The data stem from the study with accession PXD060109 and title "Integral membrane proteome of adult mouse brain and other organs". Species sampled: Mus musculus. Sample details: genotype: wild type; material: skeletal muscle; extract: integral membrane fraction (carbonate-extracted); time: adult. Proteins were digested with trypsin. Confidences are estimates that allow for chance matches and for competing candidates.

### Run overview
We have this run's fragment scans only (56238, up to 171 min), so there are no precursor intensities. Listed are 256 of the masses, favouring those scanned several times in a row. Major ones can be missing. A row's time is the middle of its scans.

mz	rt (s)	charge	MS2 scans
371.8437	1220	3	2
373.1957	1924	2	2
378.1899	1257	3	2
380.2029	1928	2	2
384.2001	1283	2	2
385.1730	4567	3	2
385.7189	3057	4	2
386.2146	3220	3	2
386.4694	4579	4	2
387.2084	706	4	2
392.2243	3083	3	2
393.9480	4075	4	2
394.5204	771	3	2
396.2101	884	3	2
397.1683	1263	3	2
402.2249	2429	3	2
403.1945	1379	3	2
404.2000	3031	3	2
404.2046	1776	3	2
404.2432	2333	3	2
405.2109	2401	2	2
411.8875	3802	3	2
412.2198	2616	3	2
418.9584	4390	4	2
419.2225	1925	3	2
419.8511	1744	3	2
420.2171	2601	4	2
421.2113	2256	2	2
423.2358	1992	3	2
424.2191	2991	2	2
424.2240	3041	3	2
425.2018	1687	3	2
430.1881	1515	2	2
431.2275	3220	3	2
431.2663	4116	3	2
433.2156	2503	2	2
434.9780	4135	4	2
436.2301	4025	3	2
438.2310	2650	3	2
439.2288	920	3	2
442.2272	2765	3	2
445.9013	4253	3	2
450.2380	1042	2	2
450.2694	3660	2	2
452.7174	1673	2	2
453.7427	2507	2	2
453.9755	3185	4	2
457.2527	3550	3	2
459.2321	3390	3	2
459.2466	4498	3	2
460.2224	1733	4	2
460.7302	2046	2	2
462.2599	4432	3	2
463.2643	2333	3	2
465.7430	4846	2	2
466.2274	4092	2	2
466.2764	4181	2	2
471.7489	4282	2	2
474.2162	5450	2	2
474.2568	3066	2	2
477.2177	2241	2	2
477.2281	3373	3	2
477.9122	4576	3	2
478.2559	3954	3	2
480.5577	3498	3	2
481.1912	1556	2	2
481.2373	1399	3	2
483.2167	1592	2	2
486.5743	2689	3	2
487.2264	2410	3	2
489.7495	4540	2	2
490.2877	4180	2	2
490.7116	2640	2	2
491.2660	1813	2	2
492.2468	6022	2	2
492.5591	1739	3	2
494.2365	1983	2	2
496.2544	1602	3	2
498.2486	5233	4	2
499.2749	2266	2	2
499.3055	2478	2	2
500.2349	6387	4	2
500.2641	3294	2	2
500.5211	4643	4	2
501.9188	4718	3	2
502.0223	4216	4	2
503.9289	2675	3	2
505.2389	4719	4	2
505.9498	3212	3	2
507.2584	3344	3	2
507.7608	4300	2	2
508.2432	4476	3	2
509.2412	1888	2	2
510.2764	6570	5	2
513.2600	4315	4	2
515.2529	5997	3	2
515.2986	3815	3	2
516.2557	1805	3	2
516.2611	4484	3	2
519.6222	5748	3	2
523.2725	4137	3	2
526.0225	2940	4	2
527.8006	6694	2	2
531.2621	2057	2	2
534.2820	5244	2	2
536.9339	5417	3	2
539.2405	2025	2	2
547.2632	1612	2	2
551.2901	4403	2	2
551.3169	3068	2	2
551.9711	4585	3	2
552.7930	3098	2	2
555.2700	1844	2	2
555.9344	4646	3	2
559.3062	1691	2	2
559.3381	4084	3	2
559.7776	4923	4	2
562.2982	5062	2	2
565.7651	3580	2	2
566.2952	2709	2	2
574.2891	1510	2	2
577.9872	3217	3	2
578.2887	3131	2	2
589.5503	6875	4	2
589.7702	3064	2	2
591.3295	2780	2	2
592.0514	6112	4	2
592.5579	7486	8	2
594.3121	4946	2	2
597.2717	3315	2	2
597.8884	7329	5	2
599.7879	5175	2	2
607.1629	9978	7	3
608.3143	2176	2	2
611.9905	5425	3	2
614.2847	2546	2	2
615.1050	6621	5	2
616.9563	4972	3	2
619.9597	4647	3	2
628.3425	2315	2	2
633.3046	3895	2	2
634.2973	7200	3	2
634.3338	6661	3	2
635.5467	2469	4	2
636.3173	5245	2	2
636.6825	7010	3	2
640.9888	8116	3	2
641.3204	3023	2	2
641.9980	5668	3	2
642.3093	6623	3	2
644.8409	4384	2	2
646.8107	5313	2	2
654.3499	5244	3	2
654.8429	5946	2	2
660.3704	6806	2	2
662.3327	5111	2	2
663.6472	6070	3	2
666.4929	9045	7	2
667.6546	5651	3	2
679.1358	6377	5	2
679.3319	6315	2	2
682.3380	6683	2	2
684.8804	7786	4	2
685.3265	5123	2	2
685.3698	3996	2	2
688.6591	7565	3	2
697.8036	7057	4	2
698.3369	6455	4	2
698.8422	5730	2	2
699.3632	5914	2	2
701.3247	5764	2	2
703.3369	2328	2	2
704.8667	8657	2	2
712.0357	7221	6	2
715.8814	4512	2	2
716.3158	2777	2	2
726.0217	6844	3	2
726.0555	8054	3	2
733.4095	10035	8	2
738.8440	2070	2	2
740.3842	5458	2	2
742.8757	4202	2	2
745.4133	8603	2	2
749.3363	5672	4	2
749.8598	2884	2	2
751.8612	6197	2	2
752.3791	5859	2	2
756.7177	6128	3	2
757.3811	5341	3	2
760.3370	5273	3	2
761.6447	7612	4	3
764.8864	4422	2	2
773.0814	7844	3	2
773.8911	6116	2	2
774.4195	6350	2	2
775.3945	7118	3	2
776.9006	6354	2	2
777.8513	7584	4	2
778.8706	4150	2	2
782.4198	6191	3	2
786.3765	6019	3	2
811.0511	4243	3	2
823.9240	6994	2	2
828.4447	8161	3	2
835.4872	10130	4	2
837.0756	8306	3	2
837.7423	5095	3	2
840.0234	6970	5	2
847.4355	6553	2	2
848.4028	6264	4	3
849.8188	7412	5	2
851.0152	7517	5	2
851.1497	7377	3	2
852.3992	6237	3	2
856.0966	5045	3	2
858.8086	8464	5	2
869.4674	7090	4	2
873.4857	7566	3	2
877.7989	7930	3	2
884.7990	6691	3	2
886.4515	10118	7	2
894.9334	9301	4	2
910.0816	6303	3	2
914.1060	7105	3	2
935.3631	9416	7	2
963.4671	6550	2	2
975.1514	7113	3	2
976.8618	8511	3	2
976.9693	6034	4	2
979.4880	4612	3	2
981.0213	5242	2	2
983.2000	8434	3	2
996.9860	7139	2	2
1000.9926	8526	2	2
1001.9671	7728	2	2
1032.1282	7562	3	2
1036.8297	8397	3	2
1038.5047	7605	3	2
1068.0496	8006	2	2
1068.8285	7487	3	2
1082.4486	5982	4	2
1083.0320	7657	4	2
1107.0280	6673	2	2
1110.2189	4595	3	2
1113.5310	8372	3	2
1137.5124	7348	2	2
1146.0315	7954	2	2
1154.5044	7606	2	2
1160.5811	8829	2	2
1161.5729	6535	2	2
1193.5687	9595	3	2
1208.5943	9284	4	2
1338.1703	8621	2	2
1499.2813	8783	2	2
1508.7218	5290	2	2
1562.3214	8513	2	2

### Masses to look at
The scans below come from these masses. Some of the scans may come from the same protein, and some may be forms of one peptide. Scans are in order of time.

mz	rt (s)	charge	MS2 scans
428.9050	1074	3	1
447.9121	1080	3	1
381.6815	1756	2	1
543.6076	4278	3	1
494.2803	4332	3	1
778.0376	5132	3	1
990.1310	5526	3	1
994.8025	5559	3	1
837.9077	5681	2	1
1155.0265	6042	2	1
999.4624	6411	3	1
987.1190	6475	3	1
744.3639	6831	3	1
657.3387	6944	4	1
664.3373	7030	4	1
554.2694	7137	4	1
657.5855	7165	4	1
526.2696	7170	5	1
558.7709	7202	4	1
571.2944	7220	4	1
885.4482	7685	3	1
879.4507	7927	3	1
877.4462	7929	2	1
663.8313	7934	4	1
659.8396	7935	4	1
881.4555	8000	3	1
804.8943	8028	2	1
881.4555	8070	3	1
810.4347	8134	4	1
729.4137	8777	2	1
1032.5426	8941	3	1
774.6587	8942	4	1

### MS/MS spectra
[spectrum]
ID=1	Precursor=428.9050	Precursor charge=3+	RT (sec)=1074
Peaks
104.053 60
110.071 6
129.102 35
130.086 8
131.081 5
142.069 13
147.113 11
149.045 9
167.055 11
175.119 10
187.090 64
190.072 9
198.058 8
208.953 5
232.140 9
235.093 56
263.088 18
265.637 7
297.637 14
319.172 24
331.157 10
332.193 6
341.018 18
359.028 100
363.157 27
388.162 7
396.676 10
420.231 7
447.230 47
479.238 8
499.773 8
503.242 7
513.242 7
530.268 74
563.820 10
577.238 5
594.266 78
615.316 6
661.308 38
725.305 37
Marked peaks:
- y1-H2O, 129.102
- y1-NH3, 130.086
- a2, 131.081
- y1, 147.113
- b6-NH3^2+, 319.172
- y9^2+, 499.773
- y10^2+, 563.820
Ranking:
1. GTKNRPGNALEK (highly likely)

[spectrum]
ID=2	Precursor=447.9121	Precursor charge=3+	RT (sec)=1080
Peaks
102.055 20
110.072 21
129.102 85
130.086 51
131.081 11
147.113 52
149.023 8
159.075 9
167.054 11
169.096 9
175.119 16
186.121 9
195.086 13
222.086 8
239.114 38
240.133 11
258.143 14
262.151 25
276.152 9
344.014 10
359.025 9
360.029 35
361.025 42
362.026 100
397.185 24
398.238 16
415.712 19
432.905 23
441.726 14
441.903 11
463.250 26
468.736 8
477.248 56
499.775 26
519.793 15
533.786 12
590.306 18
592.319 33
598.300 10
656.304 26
Compared with scan 1, this peptide measures about 57.02 Da heavier. Recurring here: scan 1's y1 and y9^2+. Shifted by that mass, divided by the ion's charge: scan 1's y10^2+ to 592.319.
Marked peaks:
- E immonium, 102.055
- y1-H2O, 129.102
- y1-NH3, 130.086
- a2, 131.081
- y1, 147.113
- b2, 159.075
- y3-H2O^2+, 186.121
- y2-H2O, 258.143
- y2, 276.152
- b8^2+, 441.726
- parent-H2O^3+, 441.903
- b9-NH3^2+, 468.736
- b9^2+, 477.248
- y9^2+, 499.775
- b10^2+, 533.786
- y10^2+, 592.319
- b11^2+, 598.300
Ranking:
1. GTK(cam)NRPGNALEK (highly likely)

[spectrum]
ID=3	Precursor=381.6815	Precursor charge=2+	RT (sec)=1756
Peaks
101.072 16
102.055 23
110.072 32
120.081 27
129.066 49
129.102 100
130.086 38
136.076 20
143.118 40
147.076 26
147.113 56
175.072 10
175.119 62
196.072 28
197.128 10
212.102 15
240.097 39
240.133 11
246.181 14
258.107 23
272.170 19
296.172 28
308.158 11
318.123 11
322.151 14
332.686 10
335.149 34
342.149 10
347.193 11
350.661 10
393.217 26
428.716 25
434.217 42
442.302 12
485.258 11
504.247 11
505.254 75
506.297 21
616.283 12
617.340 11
Marked peaks:
- y1, 175.119
- b3-H2O, 240.097
- b3, 258.107
- y2-NH3, 318.123
- y2, 335.149
- y3, 434.217
- y4, 505.254
Ranking:
1. (fo)-AASAVC(cam)R (highly likely)

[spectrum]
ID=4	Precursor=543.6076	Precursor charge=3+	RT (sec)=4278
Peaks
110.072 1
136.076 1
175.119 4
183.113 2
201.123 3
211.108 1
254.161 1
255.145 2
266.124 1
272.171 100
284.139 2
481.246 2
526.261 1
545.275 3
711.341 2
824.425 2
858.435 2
Marked peaks:
- H immonium, 110.072
- Y immonium, 136.076
- y1, 175.119
- a2, 183.113
- b2, 211.108
- y8^2+, 481.246
- y4, 526.261
- y10^2+, 545.275
- y6, 711.341
- y7, 824.425
Ranking:
1. E(-h2o)VESIGAHLNAYSTR (less likely)
2. EVES(-h2o)IGAHLNAYSTR (less likely)
3. EVE(-h2o)SIGAHLNAYSTR (less likely)
Too few site-determining ions to place the modification firmly.

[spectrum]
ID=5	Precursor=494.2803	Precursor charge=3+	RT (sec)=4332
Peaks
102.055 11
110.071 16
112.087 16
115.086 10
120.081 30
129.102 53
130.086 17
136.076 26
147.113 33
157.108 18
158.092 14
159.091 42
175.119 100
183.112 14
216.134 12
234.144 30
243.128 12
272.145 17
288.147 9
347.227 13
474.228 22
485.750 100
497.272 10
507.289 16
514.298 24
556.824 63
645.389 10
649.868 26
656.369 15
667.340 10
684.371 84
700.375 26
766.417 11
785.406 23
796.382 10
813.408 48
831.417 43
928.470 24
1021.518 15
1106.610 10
Marked peaks: no ion series assigned
Ranking: none found

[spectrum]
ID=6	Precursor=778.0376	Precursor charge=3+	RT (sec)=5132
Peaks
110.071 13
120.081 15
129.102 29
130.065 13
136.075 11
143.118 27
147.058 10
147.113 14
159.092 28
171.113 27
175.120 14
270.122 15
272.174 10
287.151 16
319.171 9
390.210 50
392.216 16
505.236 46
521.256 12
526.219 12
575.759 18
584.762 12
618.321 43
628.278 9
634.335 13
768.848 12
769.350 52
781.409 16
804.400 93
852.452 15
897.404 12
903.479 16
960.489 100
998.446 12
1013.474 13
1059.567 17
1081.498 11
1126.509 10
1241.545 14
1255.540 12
Marked peaks:
- H immonium, 110.071
- a2, 143.118
- W immonium, 159.092
- b2, 171.113
- y1, 175.120
- y3, 319.171
- y4, 390.210
- y5, 505.236
- y6, 618.321
- b12-H2O^2+, 628.278
- y7, 804.400
- b9, 897.404
- y8, 903.479
- y9, 960.489
- b10, 998.446
- y10, 1059.567
- y20^2+, 1081.498
- b12-H2O, 1255.540
Ranking:
1. VASEQSSHATC(pam)TVGVWIDAGSR (more likely than not)

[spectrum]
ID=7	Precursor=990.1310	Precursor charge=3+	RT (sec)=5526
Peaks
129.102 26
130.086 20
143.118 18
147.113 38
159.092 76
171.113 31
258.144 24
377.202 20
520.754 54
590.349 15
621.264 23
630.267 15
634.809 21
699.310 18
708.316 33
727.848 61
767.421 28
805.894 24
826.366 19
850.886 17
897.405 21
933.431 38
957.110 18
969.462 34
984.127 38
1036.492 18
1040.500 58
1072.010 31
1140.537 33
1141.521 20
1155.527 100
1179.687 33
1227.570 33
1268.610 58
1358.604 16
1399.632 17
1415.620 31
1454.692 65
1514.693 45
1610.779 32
Marked peaks:
- y1-H2O, 129.102
- y1-NH3, 130.086
- a2, 143.118
- y1, 147.113
- W immonium, 159.092
- b2, 171.113
- b3, 258.144
- y3, 377.202
- y9^2+, 520.754
- b12-H2O^2+, 621.264
- b12^2+, 630.267
- y11^2+, 634.809
- b14-H2O^2+, 699.310
- b14^2+, 708.316
- y12^2+, 727.848
- y14^2+, 805.894
- b8, 826.366
- b16^2+, 850.886
- b9, 897.405
- y25^3+, 933.431
- y26^3+, 957.110
- y8, 969.462
- parent-H2O^3+, 984.127
- y18^2+, 1036.492
- y9, 1040.500
- y19^2+, 1072.010
- y20^2+, 1140.537
- y10, 1155.527
- y22^2+, 1227.570
- y11, 1268.610
- b13, 1358.604
- y25^2+, 1399.632
- b14, 1415.620
- y12, 1454.692
- b15, 1514.693
- y14, 1610.779
Ranking:
1. VASEQSSHATC(cam)TVGVWIDAGSRYETEK (almost certain)

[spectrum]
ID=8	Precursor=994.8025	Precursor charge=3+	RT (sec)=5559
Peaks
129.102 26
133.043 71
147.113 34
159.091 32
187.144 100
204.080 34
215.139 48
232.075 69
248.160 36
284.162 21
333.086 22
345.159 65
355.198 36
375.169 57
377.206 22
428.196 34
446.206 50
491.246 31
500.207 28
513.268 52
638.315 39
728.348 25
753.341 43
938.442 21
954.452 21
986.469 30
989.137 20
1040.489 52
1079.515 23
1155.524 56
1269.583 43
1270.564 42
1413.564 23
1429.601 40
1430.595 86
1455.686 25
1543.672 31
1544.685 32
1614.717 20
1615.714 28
Marked peaks:
- y1-H2O, 129.102
- y1, 147.113
- W immonium, 159.091
- y3, 377.206
- parent-NH3^3+, 989.137
- y9, 1040.489
- b21^2+, 1079.515
- y10, 1155.524
Ranking:
1. VASEQSSHATC(pam)TVGVWIDAGSRYETEK (less likely)

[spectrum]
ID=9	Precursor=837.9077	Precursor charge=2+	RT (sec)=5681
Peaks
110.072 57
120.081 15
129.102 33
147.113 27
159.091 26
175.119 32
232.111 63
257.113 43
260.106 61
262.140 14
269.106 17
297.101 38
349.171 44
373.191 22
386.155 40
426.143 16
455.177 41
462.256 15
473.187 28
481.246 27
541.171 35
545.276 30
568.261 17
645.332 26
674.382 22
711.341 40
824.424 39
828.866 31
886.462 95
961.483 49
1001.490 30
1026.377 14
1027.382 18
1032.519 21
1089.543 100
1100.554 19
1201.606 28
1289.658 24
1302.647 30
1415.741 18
Marked peaks:
- H immonium, 110.072
- y1, 175.119
- b2, 257.113
- b3, 386.155
- b4-H2O, 455.177
- b4, 473.187
- y8^2+, 481.246
- y10^2+, 545.276
- b5-H2O, 568.261
- y12^2+, 645.332
- y6, 711.341
- y7, 824.424
- y8, 961.483
- y9, 1032.519
- y10, 1089.543
- y12, 1289.658
Ranking:
1. (fo)-EVESIGAHLNAYSTR (highly likely)

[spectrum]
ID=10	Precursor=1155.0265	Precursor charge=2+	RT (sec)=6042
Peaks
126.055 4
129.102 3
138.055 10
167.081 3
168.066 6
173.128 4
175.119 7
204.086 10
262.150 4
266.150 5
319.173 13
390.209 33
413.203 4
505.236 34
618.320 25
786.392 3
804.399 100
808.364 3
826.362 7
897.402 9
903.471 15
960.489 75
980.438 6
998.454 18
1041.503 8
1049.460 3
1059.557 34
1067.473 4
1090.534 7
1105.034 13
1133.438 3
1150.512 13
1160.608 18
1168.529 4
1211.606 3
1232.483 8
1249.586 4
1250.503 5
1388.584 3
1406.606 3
Marked peaks:
- y1, 175.119
- y2, 262.150
- y3, 319.173
- y4, 390.209
- y5, 505.236
- y6, 618.320
- y7-H2O, 786.392
- y7, 804.399
- b8-H2O, 808.364
- b8, 826.362
- b9, 897.402
- y8, 903.471
- y9, 960.489
- b10-H2O, 980.438
- b10, 998.454
- y10, 1059.557
- y11, 1160.608
- b12-H2O, 1232.483
- b12, 1250.503
- b14-H2O, 1388.584
Ranking:
1. VASEQSSHATC(triox)TVGVWIDAGSR (highly likely)

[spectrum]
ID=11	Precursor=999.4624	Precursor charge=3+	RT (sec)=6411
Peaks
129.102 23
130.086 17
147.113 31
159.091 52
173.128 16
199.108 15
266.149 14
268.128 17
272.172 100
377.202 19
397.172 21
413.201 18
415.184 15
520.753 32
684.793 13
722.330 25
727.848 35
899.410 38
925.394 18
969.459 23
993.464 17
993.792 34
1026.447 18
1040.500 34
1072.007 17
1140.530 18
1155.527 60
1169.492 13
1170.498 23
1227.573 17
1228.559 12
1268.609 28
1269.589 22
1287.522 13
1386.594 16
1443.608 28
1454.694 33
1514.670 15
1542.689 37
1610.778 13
Relative to scan 7, this peptide measures about 27.99 Da heavier. Recurring here: scan 7's y10, y11, y12, y12^2+, y14, y19^2+, y20^2+ and y22^2+. Shifted by that mass: scan 7's b2 to 199.108, b9 to 925.394, b13 to 1386.594, b14 to 1443.608, b15 to 1542.689.
Marked peaks:
- y1-H2O, 129.102
- y1-NH3, 130.086
- y1, 147.113
- W immonium, 159.091
- b2, 199.108
- b3-H2O, 268.128
- y3, 377.202
- b4-H2O, 397.172
- b4, 415.184
- y9^2+, 520.753
- b13-H2O^2+, 684.793
- y12^2+, 727.848
- b9, 925.394
- y8, 969.459
- parent-H2O^3+, 993.464
- parent-NH3^3+, 993.792
- b10, 1026.447
- y9, 1040.500
- y19^2+, 1072.007
- y20^2+, 1140.530
- y10, 1155.527
- y22^2+, 1227.573
- y11, 1268.609
- b12, 1287.522
- b13, 1386.594
- b14, 1443.608
- y12, 1454.694
- b15, 1542.689
- y14, 1610.778
Ranking:
1. (fo)-VASEQSSHATC(cam)TVGVWIDAGSRYETEK (highly likely)

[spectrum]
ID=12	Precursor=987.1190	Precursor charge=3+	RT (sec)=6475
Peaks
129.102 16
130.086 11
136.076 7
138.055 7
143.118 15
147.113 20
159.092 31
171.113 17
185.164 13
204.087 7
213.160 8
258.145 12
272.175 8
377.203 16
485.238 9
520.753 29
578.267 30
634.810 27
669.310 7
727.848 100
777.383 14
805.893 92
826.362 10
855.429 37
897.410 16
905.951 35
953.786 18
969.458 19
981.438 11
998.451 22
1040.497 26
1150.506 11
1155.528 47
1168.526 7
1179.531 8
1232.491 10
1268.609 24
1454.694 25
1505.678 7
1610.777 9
Against scan 7, this peptide measures about 9.04 Da lighter. The peaks in common include scan 7's y9^2+, y10, y11, y11^2+, y12, y12^2+, y14 and y14^2+.
Marked peaks:
- y1-H2O, 129.102
- y1-NH3, 130.086
- Y immonium, 136.076
- a2, 143.118
- y1, 147.113
- W immonium, 159.092
- b2, 171.113
- b3, 258.145
- y3, 377.203
- y8^2+, 485.238
- y9^2+, 520.753
- y10^2+, 578.267
- y11^2+, 634.810
- y5, 669.310
- y12^2+, 727.848
- y13^2+, 777.383
- y14^2+, 805.893
- b8, 826.362
- y15^2+, 855.429
- b9, 897.410
- y16^2+, 905.951
- y8, 969.458
- b10, 998.451
- y9, 1040.497
- y10, 1155.528
- y21^2+, 1179.531
- b12-H2O, 1232.491
- y11, 1268.609
- y12, 1454.694
- y14, 1610.777
Ranking:
1. VASEQSSHATC(triox)TVGVWIDAGSRYETEK (highly likely)

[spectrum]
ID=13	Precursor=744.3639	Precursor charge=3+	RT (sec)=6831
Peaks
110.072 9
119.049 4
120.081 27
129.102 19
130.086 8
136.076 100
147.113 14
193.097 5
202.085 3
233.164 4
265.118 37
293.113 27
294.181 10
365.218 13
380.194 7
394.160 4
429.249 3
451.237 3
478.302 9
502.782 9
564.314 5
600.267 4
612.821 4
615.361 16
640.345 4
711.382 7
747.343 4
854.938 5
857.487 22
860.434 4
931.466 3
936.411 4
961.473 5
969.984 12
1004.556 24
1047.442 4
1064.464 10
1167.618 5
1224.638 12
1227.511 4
Marked peaks:
- H immonium, 110.072
- F immonium, 120.081
- y1-H2O, 129.102
- y1-NH3, 130.086
- Y immonium, 136.076
- y1, 147.113
- a2, 265.118
- b2, 293.113
- y2, 294.181
- y3, 365.218
- LEH internal, 380.194
- b3, 394.160
- y7^2+, 429.249
- y4, 478.302
- y8^2+, 502.782
- y10^2+, 612.821
- y5, 615.361
- y15^2+, 854.938
- y7, 857.487
- b8, 936.411
- y17-NH3^2+, 961.473
- y17^2+, 969.984
- y8, 1004.556
- b10-NH3, 1047.442
- b10, 1064.464
- y9, 1167.618
- y10, 1224.638
Ranking:
1. YETEKNNGAGYFLEHLAFK (almost certain)

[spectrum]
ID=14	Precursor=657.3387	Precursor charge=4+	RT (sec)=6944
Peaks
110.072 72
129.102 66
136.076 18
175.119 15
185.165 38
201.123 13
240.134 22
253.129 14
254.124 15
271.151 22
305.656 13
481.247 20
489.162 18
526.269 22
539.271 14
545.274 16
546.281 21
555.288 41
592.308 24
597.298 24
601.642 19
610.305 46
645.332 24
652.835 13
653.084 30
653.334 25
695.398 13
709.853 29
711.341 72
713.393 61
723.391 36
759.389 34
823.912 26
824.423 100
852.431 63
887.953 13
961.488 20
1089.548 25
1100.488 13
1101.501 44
Relative to scan 9, this peptide measures about 951.52 Da heavier. Recurring here: that scan's y1, y6, y7, y8, y8^2+, y10, y10^2+ and y12^2+.
Marked peaks:
- H immonium, 110.072
- Y immonium, 136.076
- y1, 175.119
- SI internal, 201.123
- b2-NH3, 254.124
- b2, 271.151
- b6^2+, 305.656
- y8^2+, 481.247
- y4, 526.269
- b5, 539.271
- y10^2+, 545.274
- b10-H2O^2+, 546.281
- b10^2+, 555.288
- y16^3+, 592.308
- y5, 597.298
- b17^3+, 601.642
- b6, 610.305
- y12^2+, 645.332
- parent-H2O^4+, 652.835
- parent-NH3^4+, 653.084
- parent-NH3^4+ M+1, 653.334
- a7, 695.398
- y13^2+, 709.853
- y6, 711.341
- b7, 723.391
- y14^2+, 759.389
- y15^2+, 823.912
- y7, 824.423
- b8, 852.431
- y16^2+, 887.953
- y8, 961.488
- y10, 1089.548
Ranking:
1. NRPGNALEKEVESIGAHLNAYSTR (almost certain)

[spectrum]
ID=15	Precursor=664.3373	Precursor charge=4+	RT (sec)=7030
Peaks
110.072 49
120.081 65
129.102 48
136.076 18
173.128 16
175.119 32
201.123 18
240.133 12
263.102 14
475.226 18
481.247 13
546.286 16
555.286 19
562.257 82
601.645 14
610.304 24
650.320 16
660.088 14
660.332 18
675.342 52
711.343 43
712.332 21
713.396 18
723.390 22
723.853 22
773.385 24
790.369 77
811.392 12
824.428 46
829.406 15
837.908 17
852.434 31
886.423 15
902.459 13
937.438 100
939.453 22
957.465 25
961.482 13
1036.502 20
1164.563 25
Marked peaks:
- H immonium, 110.072
- Y immonium, 136.076
- y1, 175.119
- y8^2+, 481.247
- b10-H2O^2+, 546.286
- b10^2+, 555.286
- y16^3+, 601.645
- b6, 610.304
- y12-H2O^2+, 650.320
- parent-NH3^4+, 660.088
- b12-H2O^2+, 660.332
- y6, 711.343
- b7, 723.390
- y13^2+, 723.853
- y14^2+, 773.385
- y7, 824.428
- y15^2+, 837.908
- b8, 852.434
- y17-H2O^2+, 957.465
- y8, 961.482
Ranking:
1. NRPGNALEKEVES(fo)IGAHLNAYSTR (less likely)

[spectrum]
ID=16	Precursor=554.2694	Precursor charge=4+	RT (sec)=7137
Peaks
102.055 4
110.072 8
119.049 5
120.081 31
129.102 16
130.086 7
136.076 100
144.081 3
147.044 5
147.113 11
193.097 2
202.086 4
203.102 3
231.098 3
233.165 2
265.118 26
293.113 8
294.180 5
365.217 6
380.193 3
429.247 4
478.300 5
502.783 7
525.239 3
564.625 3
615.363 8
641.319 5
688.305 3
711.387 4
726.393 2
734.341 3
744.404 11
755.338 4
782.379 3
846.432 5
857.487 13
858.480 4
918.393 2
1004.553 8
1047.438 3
Marked peaks:
- E immonium, 102.055
- H immonium, 110.072
- F immonium, 120.081
- y1-H2O, 129.102
- y1-NH3, 130.086
- Y immonium, 136.076
- y1, 147.113
- ET-CO internal, 203.102
- ET internal, 231.098
- a2, 265.118
- b2, 293.113
- y2, 294.180
- y3, 365.217
- LEH internal, 380.193
- y7^2+, 429.247
- y4, 478.300
- y8^2+, 502.783
- y15^3+, 564.625
- y5, 615.363
- y17^3+, 641.319
- y6-H2O, 726.393
- y6, 744.404
- y14^2+, 782.379
- y15^2+, 846.432
- y7, 857.487
- y8, 1004.553
- b10, 1047.438
Ranking:
1. YETEKNN(-nh3)GAGYFLEHLAFK (less likely)
2. YETEKN(-nh3)NGAGYFLEHLAFK (less likely)
Too few site-determining ions to place the modification firmly.

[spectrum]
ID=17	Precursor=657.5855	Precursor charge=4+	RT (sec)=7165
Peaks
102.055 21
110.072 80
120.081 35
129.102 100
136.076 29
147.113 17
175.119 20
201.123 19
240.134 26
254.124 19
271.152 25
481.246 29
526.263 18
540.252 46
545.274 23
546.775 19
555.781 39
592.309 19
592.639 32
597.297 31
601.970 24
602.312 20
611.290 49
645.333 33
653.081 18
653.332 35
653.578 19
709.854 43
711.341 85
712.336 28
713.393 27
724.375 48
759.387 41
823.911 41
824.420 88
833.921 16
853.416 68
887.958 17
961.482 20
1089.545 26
Against scan 14, the neutral mass is about 0.99 Da heavier. Shared peaks include that scan's y10, y10^2+, y12^2+, y13^2+, y14^2+, y15^2+, y16^2+ and y16^3+. Moved by the same mass, divided by the ion's charge: that scan's b5 to 540.252, b6 to 611.290, b7 to 724.375, b8 to 853.416, b10^2+ to 555.781.
Marked peaks:
- E immonium, 102.055
- H immonium, 110.072
- Y immonium, 136.076
- y1, 175.119
- SI internal, 201.123
- b2-NH3, 254.124
- b2, 271.152
- y8^2+, 481.246
- y4, 526.263
- b5, 540.252
- y10^2+, 545.274
- b10-H2O^2+, 546.775
- b10^2+, 555.781
- y16^3+, 592.309
- y16^3+ M+1, 592.639
- y5, 597.297
- b17^3+, 601.970
- b6, 611.290
- y12^2+, 645.333
- parent-H2O^4+, 653.081
- parent-NH3^4+, 653.332
- parent-NH3^4+ M+1, 653.578
- y13^2+, 709.854
- y6, 711.341
- b7, 724.375
- y14^2+, 759.387
- y15^2+, 823.911
- y7, 824.420
- b16^2+, 833.921
- b8, 853.416
- y16^2+, 887.958
- y8, 961.482
- y10, 1089.545
Ranking:
1. NRPGN(deam)ALEKEVESIGAHLNAYSTR (highly likely)

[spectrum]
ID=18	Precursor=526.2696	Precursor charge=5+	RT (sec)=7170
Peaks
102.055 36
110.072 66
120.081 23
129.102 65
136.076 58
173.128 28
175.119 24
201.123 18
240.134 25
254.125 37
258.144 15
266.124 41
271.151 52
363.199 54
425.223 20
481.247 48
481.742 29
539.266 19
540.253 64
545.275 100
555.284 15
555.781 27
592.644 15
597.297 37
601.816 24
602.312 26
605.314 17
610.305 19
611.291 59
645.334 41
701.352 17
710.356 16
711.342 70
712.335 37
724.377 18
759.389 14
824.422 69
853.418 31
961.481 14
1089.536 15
The same neutral mass as scan 17, in a different charge state and at about the same time. Recurring here: scan 17's y6, y7, y8, y8^2+, y10, y10^2+, y12^2+ and y14^2+.
Marked peaks:
- E immonium, 102.055
- H immonium, 110.072
- Y immonium, 136.076
- SI-CO internal, 173.128
- y1, 175.119
- SI internal, 201.123
- EK-H2O internal, 240.134
- b2-NH3, 254.125
- EK internal, 258.144
- GAH internal, 266.124
- b2, 271.151
- y3, 363.199
- b4, 425.223
- y8^2+, 481.247
- b5, 540.253
- y10^2+, 545.275
- b10^2+, 555.781
- y5, 597.297
- y11^2+, 601.816
- b11^2+, 605.314
- b6, 611.291
- y12^2+, 645.334
- b20^3+, 701.352
- y6, 711.342
- b7, 724.377
- y14^2+, 759.389
- y7, 824.422
- b8, 853.418
- y8, 961.481
- y10, 1089.536
Ranking:
1. NRPGN(deam)ALEKEVESIGAHLNAYSTR (highly likely)

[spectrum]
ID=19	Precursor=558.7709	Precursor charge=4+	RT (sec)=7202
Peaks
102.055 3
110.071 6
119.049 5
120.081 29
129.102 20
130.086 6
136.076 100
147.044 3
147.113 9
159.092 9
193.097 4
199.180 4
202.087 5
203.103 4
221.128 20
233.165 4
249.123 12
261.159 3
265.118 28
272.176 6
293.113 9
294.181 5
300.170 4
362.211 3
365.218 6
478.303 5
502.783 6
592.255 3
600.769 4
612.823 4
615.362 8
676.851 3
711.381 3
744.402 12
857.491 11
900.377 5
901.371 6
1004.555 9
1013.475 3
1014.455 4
Against scan 13, this peptide measures about 0.98 Da heavier. The peaks in common include that scan's y2, y3, y4, y5, y7, y8, y8^2+ and y10^2+.
Marked peaks:
- E immonium, 102.055
- H immonium, 110.071
- F immonium, 120.081
- y1-H2O, 129.102
- y1-NH3, 130.086
- Y immonium, 136.076
- y1, 147.113
- FL-CO internal, 233.165
- FL internal, 261.159
- a2, 265.118
- b2, 293.113
- y2, 294.181
- y3, 365.218
- y4, 478.303
- y8^2+, 502.783
- y10^2+, 612.823
- y5, 615.362
- y12^2+, 676.851
- y6, 744.402
- y7, 857.491
- y8, 1004.555
Ranking:
1. YETEKNN(deam)GAGYFLEHLAFK (more likely than not)
2. YETEKN(deam)NGAGYFLEHLAFK (less likely)
Too few site-determining ions to place the modification firmly.

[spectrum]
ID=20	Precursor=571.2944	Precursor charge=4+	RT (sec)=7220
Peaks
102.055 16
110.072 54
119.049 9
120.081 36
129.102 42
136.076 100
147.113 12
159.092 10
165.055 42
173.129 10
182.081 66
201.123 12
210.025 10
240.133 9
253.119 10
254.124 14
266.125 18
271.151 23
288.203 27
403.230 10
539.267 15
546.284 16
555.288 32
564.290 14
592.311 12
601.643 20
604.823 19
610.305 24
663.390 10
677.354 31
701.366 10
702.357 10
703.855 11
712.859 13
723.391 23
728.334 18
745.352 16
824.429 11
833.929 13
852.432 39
Against scan 14, this peptide measures about 344.18 Da lighter. The peaks in common include that scan's b2, b5, b6, b7, b8, b10^2+ and b17^3+. Shifted by that mass: that scan's y5 to 253.119 (y2 here).
Marked peaks:
- E immonium, 102.055
- H immonium, 110.072
- Y immonium, 136.076
- SI-CO internal, 173.129
- y1, 182.081
- SI internal, 201.123
- y2, 253.119
- b2-NH3, 254.124
- GAH internal, 266.125
- b2, 271.151
- b5, 539.267
- b10-H2O^2+, 546.284
- b10^2+, 555.288
- b17^3+, 601.643
- b11^2+, 604.823
- b6, 610.305
- b19^3+, 677.354
- b13-H2O^2+, 703.855
- b13^2+, 712.859
- b7, 723.391
- y7-NH3, 728.334
- b16-H2O^2+, 824.429
- b8, 852.432
Ranking:
1. NRPGNALEKEVESIGAHLNAY (almost certain)

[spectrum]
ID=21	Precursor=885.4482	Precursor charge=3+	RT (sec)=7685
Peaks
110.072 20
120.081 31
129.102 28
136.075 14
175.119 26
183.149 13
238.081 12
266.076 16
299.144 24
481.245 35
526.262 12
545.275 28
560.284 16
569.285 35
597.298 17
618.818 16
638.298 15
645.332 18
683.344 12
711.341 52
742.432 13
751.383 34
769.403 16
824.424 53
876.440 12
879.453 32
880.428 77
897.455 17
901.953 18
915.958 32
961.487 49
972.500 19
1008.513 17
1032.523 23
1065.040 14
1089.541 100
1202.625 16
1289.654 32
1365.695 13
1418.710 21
Against scan 14, this peptide measures about 28.00 Da heavier. Shared peaks include that scan's y5, y6, y7, y8, y8^2+, y10, y10^2+ and y12^2+. Moved by the same mass, divided by the ion's charge: that scan's b2 to 299.144, b6 to 638.298, b7 to 751.383, b8 to 880.428, b10^2+ to 569.285.
Marked peaks:
- H immonium, 110.072
- Y immonium, 136.075
- y1, 175.119
- b2, 299.144
- y8^2+, 481.245
- y4, 526.262
- y10^2+, 545.275
- b10-H2O^2+, 560.284
- b10^2+, 569.285
- y5, 597.298
- b11^2+, 618.818
- b6, 638.298
- y12^2+, 645.332
- b12^2+, 683.344
- y6, 711.341
- b7, 751.383
- y7, 824.424
- parent-H2O^3+, 879.453
- b8, 880.428
- b17^2+, 915.958
- y8, 961.487
- b18^2+, 972.500
- b9, 1008.513
- y9, 1032.523
- b20^2+, 1065.040
- y10, 1089.541
- y11, 1202.625
- y12, 1289.654
- y13, 1418.710
Ranking:
1. (fo)-NRPGNALEKEVESIGAHLNAYSTR (highly likely)

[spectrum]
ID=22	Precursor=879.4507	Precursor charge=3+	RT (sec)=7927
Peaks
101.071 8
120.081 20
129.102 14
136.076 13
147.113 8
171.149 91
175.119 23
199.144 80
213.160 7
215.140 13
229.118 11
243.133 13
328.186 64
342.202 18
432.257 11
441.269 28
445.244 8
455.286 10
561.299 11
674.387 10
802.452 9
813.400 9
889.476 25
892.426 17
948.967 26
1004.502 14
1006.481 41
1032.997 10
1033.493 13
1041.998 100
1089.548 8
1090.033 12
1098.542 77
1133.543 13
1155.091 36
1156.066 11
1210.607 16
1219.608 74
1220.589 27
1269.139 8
Marked peaks: no ion series assigned
Ranking: unassigned

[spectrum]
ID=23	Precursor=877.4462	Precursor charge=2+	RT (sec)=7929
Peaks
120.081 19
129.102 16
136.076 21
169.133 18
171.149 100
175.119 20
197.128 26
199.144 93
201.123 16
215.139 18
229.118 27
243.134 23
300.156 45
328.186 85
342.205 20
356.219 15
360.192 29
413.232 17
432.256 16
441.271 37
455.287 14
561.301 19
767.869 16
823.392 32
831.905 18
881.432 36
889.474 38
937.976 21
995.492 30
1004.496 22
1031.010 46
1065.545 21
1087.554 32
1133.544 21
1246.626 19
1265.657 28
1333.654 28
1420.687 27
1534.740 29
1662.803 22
Marked peaks: no ion series assigned
Ranking: none found

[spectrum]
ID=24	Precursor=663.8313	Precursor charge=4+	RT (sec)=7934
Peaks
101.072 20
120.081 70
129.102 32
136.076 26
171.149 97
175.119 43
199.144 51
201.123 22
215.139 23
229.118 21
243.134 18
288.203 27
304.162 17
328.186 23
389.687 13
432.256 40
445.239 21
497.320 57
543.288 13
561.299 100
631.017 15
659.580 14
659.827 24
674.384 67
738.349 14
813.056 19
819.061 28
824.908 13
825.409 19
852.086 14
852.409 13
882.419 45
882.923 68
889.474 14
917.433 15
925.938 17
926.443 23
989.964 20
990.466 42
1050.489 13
Marked peaks:
- Q immonium, 101.072
- a2, 171.149
- y1, 175.119
- b2, 199.144
- SL internal, 201.123
- EL-CO internal, 215.139
- VE internal, 229.118
- EL internal, 243.134
- y2, 304.162
- b3, 328.186
- y3, 432.256
- y7^2+, 445.239
- y4-H2O, 543.288
- y4, 561.299
- parent-NH3^4+, 659.580
- parent-NH3^4+ M+1, 659.827
- y5, 674.384
- y7, 889.474
Ranking:
1. VVELLADIVQNSSLEDSQIEKER with a calcium ion in place of two protons (+37.947 Da) (unlocalised) (about even)

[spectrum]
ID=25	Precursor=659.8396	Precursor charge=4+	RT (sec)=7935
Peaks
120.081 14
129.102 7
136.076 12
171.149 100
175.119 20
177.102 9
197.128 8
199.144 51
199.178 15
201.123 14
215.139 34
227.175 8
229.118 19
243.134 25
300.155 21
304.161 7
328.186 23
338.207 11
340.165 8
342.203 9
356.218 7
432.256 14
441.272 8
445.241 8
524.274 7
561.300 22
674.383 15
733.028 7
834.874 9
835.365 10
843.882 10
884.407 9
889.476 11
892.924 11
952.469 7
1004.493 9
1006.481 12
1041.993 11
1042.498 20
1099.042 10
Marked peaks:
- a2, 171.149
- y1, 175.119
- b2, 199.144
- LL-CO internal, 199.178
- SL internal, 201.123
- EL-CO internal, 215.139
- LL internal, 227.175
- VE internal, 229.118
- EL internal, 243.134
- y2, 304.161
- b3, 328.186
- ELL-H2O internal, 338.207
- VEL internal, 342.203
- ELL internal, 356.218
- y3, 432.256
- b4, 441.272
- y7^2+, 445.241
- y4, 561.300
- y5, 674.383
- y7, 889.476
- y8, 1004.493
- y17^2+, 1006.481
- y18^2+, 1041.993
- y18^2+ M+1, 1042.498
Ranking:
1. VVELLADIVQNSSLEDSQIEKER, carrying a sodium ion in place of a proton (+21.982 Da) at an undetermined site (highly likely)

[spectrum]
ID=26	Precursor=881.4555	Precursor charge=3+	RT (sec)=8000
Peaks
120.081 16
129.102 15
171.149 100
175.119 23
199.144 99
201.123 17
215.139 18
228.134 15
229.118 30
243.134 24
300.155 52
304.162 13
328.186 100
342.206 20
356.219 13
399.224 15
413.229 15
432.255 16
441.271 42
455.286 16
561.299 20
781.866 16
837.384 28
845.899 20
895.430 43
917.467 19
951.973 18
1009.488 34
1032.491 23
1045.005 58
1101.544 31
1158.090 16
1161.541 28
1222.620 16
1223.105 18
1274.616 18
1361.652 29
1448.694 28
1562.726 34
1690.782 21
Relative to scan 25, this peptide measures about 6.02 Da heavier. The peaks in common include that scan's b2, b3, b4, y1, y2, y3 and y4. Moved by the same mass, divided by the ion's charge: scan 25's y17^2+ to 1009.488, y18^2+ to 1045.005.
Marked peaks:
- a2, 171.149
- y1, 175.119
- b2, 199.144
- SL internal, 201.123
- EL-CO internal, 215.139
- VQ internal, 228.134
- VE internal, 229.118
- EL internal, 243.134
- LAD internal, 300.155
- y2, 304.162
- b3, 328.186
- ELL internal, 356.219
- ADIV internal, 399.224
- y3, 432.255
- b4, 441.271
- VELL internal, 455.286
- y4, 561.299
- y13^2+, 781.866
- y14-NH3^2+, 837.384
- y14^2+, 845.899
- y15^2+, 895.430
- y7, 917.467
- y16^2+, 951.973
- y17^2+, 1009.488
- y8, 1032.491
- y18^2+, 1045.005
- y19^2+, 1101.544
- y20^2+, 1158.090
- y9, 1161.541
- y21^2+, 1222.620
- y10, 1274.616
- y11, 1361.652
- y12, 1448.694
- y13, 1562.726
- y14, 1690.782
Ranking:
1. VVELLADIVQNSSLEDS(fo)QIEKER (highly likely)

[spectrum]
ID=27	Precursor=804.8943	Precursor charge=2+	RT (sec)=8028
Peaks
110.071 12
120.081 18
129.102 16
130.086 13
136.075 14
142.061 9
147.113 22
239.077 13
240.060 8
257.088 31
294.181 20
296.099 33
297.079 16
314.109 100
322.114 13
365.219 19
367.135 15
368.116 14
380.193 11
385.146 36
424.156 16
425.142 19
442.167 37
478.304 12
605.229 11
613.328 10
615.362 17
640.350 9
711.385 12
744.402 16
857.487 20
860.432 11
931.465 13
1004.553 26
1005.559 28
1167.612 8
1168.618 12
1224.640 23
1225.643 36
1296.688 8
Against scan 13, this peptide measures about 622.30 Da lighter. Shared peaks include that scan's y2, y3, y4, y5, y7, y8, y9 and y10. Shifted by that mass: that scan's b8 to 314.109 (b3 here), b10 to 442.167 (b5 here).
Marked peaks:
- H immonium, 110.071
- F immonium, 120.081
- y1-H2O, 129.102
- y1-NH3, 130.086
- Y immonium, 136.075
- y1, 147.113
- b2-H2O, 239.077
- b2-NH3, 240.060
- b2, 257.088
- y2, 294.181
- b3-H2O, 296.099
- b3-NH3, 297.079
- b3, 314.109
- y3, 365.219
- b4-H2O, 367.135
- b4-NH3, 368.116
- LEH internal, 380.193
- b4, 385.146
- b5-H2O, 424.156
- b5-NH3, 425.142
- b5, 442.167
- y4, 478.304
- b6, 605.229
- y5, 615.362
- y6, 744.402
- y7, 857.487
- y8, 1004.553
- y8 M+1, 1005.559
- y9, 1167.612
- y10, 1224.640
Ranking:
1. (fo)-NNGAGYFLEHLAFK (highly likely)

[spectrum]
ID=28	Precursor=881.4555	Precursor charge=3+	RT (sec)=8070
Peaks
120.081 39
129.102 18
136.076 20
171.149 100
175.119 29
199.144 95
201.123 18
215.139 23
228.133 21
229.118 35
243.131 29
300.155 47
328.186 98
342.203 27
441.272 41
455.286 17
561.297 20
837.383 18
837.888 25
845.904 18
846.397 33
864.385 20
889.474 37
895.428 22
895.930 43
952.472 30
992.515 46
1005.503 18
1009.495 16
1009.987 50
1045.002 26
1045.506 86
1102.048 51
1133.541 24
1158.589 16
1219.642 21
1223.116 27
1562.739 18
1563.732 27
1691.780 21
Marked peaks:
- a2, 171.149
- y1, 175.119
- b2, 199.144
- SL internal, 201.123
- VQ internal, 228.133
- VE internal, 229.118
- LAD internal, 300.155
- b3, 328.186
- VEL internal, 342.203
- b4, 441.272
- VELL internal, 455.286
- y4, 561.297
- y14-NH3^2+, 837.383
- y14-NH3^2+ M+1, 837.888
- y14^2+, 845.904
- y7, 889.474
- y15^2+, 895.428
- y15^2+ M+1, 895.930
- y17^2+, 1009.495
- y18^2+, 1045.002
- y9, 1133.541
- y13, 1562.739
- y13 M+1, 1563.732
Ranking:
1. VVELLADIVQNS(fo)SLEDSQIEKER (about even)
2. VVELLADIVQNSS(fo)LEDSQIEKER (about even)
Too few site-determining ions to place the modification firmly.

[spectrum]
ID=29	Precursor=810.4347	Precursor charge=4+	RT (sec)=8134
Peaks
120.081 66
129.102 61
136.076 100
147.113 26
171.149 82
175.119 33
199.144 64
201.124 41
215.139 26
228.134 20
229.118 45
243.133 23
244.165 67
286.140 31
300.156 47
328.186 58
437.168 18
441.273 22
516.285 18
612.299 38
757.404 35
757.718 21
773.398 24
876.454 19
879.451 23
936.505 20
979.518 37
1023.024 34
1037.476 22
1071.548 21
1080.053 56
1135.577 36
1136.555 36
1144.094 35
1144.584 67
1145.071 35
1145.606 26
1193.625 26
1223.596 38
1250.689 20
Marked peaks:
- a2, 171.149
- y1, 175.119
- b2, 199.144
- LAD internal, 300.156
- b3, 328.186
- b4, 441.273
- y14^2+, 879.451
- y16^2+, 979.518
- y17^2+, 1023.024
- y18-NH3^2+, 1071.548
- y18^2+, 1080.053
- y19-NH3^2+, 1135.577
- y19^2+, 1144.094
- y20^2+, 1193.625
Ranking:
1. VVELLADIVQNSSLEDS(fo)QIEKERDVILR (less likely)
2. VVELLADIVQNSSLEDSQIEK(fo)ERDVILR (less likely)
Too few site-determining ions to place the modification firmly.

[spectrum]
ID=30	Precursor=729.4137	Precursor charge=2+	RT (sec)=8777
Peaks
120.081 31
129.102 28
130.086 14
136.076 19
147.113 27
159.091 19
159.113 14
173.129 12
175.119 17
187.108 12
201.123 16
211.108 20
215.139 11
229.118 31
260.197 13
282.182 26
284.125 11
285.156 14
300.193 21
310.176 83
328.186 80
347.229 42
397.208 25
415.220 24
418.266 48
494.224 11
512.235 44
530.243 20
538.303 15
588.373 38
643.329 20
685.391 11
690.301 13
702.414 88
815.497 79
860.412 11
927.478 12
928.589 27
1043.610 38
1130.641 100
Marked peaks:
- y1-H2O, 129.102
- y1-NH3, 130.086
- y1, 147.113
- SV-CO internal, 159.113
- SV internal, 187.108
- a2, 201.123
- b2-H2O, 211.108
- b2, 229.118
- y2, 260.197
- ING internal, 285.156
- a3, 300.193
- b3-H2O, 310.176
- b3, 328.186
- y3, 347.229
- b4-H2O, 397.208
- b4, 415.220
- y4, 418.266
- b5-H2O, 512.235
- b5, 530.243
- y6, 588.373
- b6, 643.329
- y7-NH3, 685.391
- y7, 702.414
- y8, 815.497
- b9, 927.478
- y9, 928.589
- y10, 1043.610
- y11, 1130.641
Ranking:
1. (fo)-ISVSDLINGIASLK (highly likely)

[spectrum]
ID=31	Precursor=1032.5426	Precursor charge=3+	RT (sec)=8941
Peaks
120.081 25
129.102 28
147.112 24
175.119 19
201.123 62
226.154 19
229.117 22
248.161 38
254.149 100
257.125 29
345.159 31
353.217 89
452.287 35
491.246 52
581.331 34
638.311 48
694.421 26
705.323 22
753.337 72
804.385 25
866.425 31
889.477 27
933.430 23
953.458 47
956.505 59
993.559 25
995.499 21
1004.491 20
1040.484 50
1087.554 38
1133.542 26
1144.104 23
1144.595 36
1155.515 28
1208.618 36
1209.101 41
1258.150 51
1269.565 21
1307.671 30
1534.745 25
Marked peaks:
- y1, 175.119
- a2, 201.123
- b2, 229.117
- PK(fo)V internal, 353.217
- PK(fo)VV internal, 452.287
- b5, 581.331
- y7, 889.477
- y25^3+, 956.505
- y17^2+, 995.499
- y8, 1004.491
- y19^2+, 1087.554
- y9, 1133.542
- y20^2+, 1144.104
- y20^2+ M+1, 1144.595
- y21^2+, 1208.618
- y22^2+, 1258.150
- y23^2+, 1307.671
- y13, 1534.745
Ranking:
1. DLPK(fo)VVELLADIVQNSSLEDSQIEKER (less likely)

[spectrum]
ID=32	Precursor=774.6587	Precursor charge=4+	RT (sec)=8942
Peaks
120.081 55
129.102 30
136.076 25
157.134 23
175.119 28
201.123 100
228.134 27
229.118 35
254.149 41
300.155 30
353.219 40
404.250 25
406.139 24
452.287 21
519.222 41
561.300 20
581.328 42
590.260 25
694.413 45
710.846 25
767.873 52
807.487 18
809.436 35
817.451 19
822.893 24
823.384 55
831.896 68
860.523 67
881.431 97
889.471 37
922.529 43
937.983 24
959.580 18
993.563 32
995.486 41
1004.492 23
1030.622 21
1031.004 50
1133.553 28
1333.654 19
Relative to scan 25, the neutral mass is about 459.28 Da heavier. Recurring here: that scan's y1, y4, y7 and y8.
Marked peaks:
- y1, 175.119
- a2, 201.123
- VQ internal, 228.134
- b2, 229.118
- PK(fo) internal, 254.149
- LAD internal, 300.155
- PK(fo)V internal, 353.219
- PK(fo)VV internal, 452.287
- y4, 561.300
- b5, 581.328
- PK(fo)VVEL internal, 694.413
- y12^2+, 710.846
- y13^2+, 767.873
- b7, 809.436
- y14-H2O^2+, 822.893
- y14-NH3^2+, 823.384
- y14^2+, 831.896
- y15^2+, 881.431
- y7, 889.471
- b8, 922.529
- y16^2+, 937.983
- y17^2+, 995.486
- y8, 1004.492
- y18^2+, 1031.004
- y11, 1333.654
Ranking:
1. DLPK(fo)VVELLADIVQNSSLEDSQIEKER (more likely than not)
2. (fo)-DLPKVVELLADIVQNSSLEDSQIEKER (less likely)
Too few site-determining ions to place the modification firmly.

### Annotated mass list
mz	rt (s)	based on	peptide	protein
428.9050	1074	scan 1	GTKNRPGNALEK	Uqcrc1
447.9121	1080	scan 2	GTK(cam)NRPGNALEK	Uqcrc1
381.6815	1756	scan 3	(fo)-AASAVC(cam)R	Uqcrc1
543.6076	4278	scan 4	E(-h2o)VESIGAHLNAYSTR (only a guess)	Uqcrc1, if the peptide is right
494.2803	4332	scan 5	unknown	-
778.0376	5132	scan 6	VASEQSSHATC(pam)TVGVWIDAGSR (uncertain)	Uqcrc1, if the peptide is right
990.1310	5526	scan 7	VASEQSSHATC(cam)TVGVWIDAGSRYETEK	Uqcrc1
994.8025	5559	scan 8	VASEQSSHATC(pam)TVGVWIDAGSRYETEK (only a guess)	Uqcrc1, if the peptide is right
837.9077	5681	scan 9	(fo)-EVESIGAHLNAYSTR	Uqcrc1
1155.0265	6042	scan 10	VASEQSSHATC(triox)TVGVWIDAGSR	Uqcrc1
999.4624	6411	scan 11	(fo)-VASEQSSHATC(cam)TVGVWIDAGSRYETEK	Uqcrc1
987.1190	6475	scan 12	VASEQSSHATC(triox)TVGVWIDAGSRYETEK	Uqcrc1
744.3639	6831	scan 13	YETEKNNGAGYFLEHLAFK	Uqcrc1
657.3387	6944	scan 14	NRPGNALEKEVESIGAHLNAYSTR	Uqcrc1
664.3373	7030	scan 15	NRPGNALEKEVES(fo)IGAHLNAYSTR (only a guess)	Uqcrc1, if the peptide is right
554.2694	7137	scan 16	YETEKNN(-nh3)GAGYFLEHLAFK (only a guess)	Uqcrc1, if the peptide is right
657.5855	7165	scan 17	NRPGN(deam)ALEKEVESIGAHLNAYSTR	Uqcrc1
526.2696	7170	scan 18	NRPGN(deam)ALEKEVESIGAHLNAYSTR	Uqcrc1
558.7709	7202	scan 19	YETEKNN(deam)GAGYFLEHLAFK (site uncertain)	Uqcrc1
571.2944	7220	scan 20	NRPGNALEKEVESIGAHLNAY	Uqcrc1
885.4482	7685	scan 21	(fo)-NRPGNALEKEVESIGAHLNAYSTR	Uqcrc1
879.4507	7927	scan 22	unknown	-
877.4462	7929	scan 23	unknown	-
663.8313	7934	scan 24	VVELLADIVQNSSLEDSQIEKER plus a calcium ion in place of two protons (+37.947 Da), site not determined (only a guess)	Uqcrc1, if the peptide is right
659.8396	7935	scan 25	VVELLADIVQNSSLEDSQIEKER plus a sodium ion in place of a proton (+21.982 Da), site not determined	Uqcrc1
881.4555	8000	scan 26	VVELLADIVQNSSLEDS(fo)QIEKER	Uqcrc1
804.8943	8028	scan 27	(fo)-NNGAGYFLEHLAFK	Uqcrc1
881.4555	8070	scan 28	VVELLADIVQNS(fo)SLEDSQIEKER (site uncertain)	Uqcrc1
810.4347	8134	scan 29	VVELLADIVQNSSLEDS(fo)QIEKERDVILR (only a guess)	Uqcrc1, if the peptide is right
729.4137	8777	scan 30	(fo)-ISVSDLINGIASLK	Cd47
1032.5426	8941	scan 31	DLPK(fo)VVELLADIVQNSSLEDSQIEKER (only a guess)	Uqcrc1, if the peptide is right
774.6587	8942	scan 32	DLPK(fo)VVELLADIVQNSSLEDSQIEKER (site uncertain)	Uqcrc1

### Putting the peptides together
- Scans 1, 2, 3, 7, 9, 10, 11, 12, 13, 14, 17, 18, 19, 20, 21, 25, 26, 27, 28 and 32: 11 peptides of Cytochrome b-c1 complex subunit 1, mitochondrial (Uqcrc1, Q9CZ13). These scans cover residues 2-8, 59-126 and 139-165 of its 480 residues. Scans 4, 6, 8, 15, 16, 24, 29 and 31 may belong here too.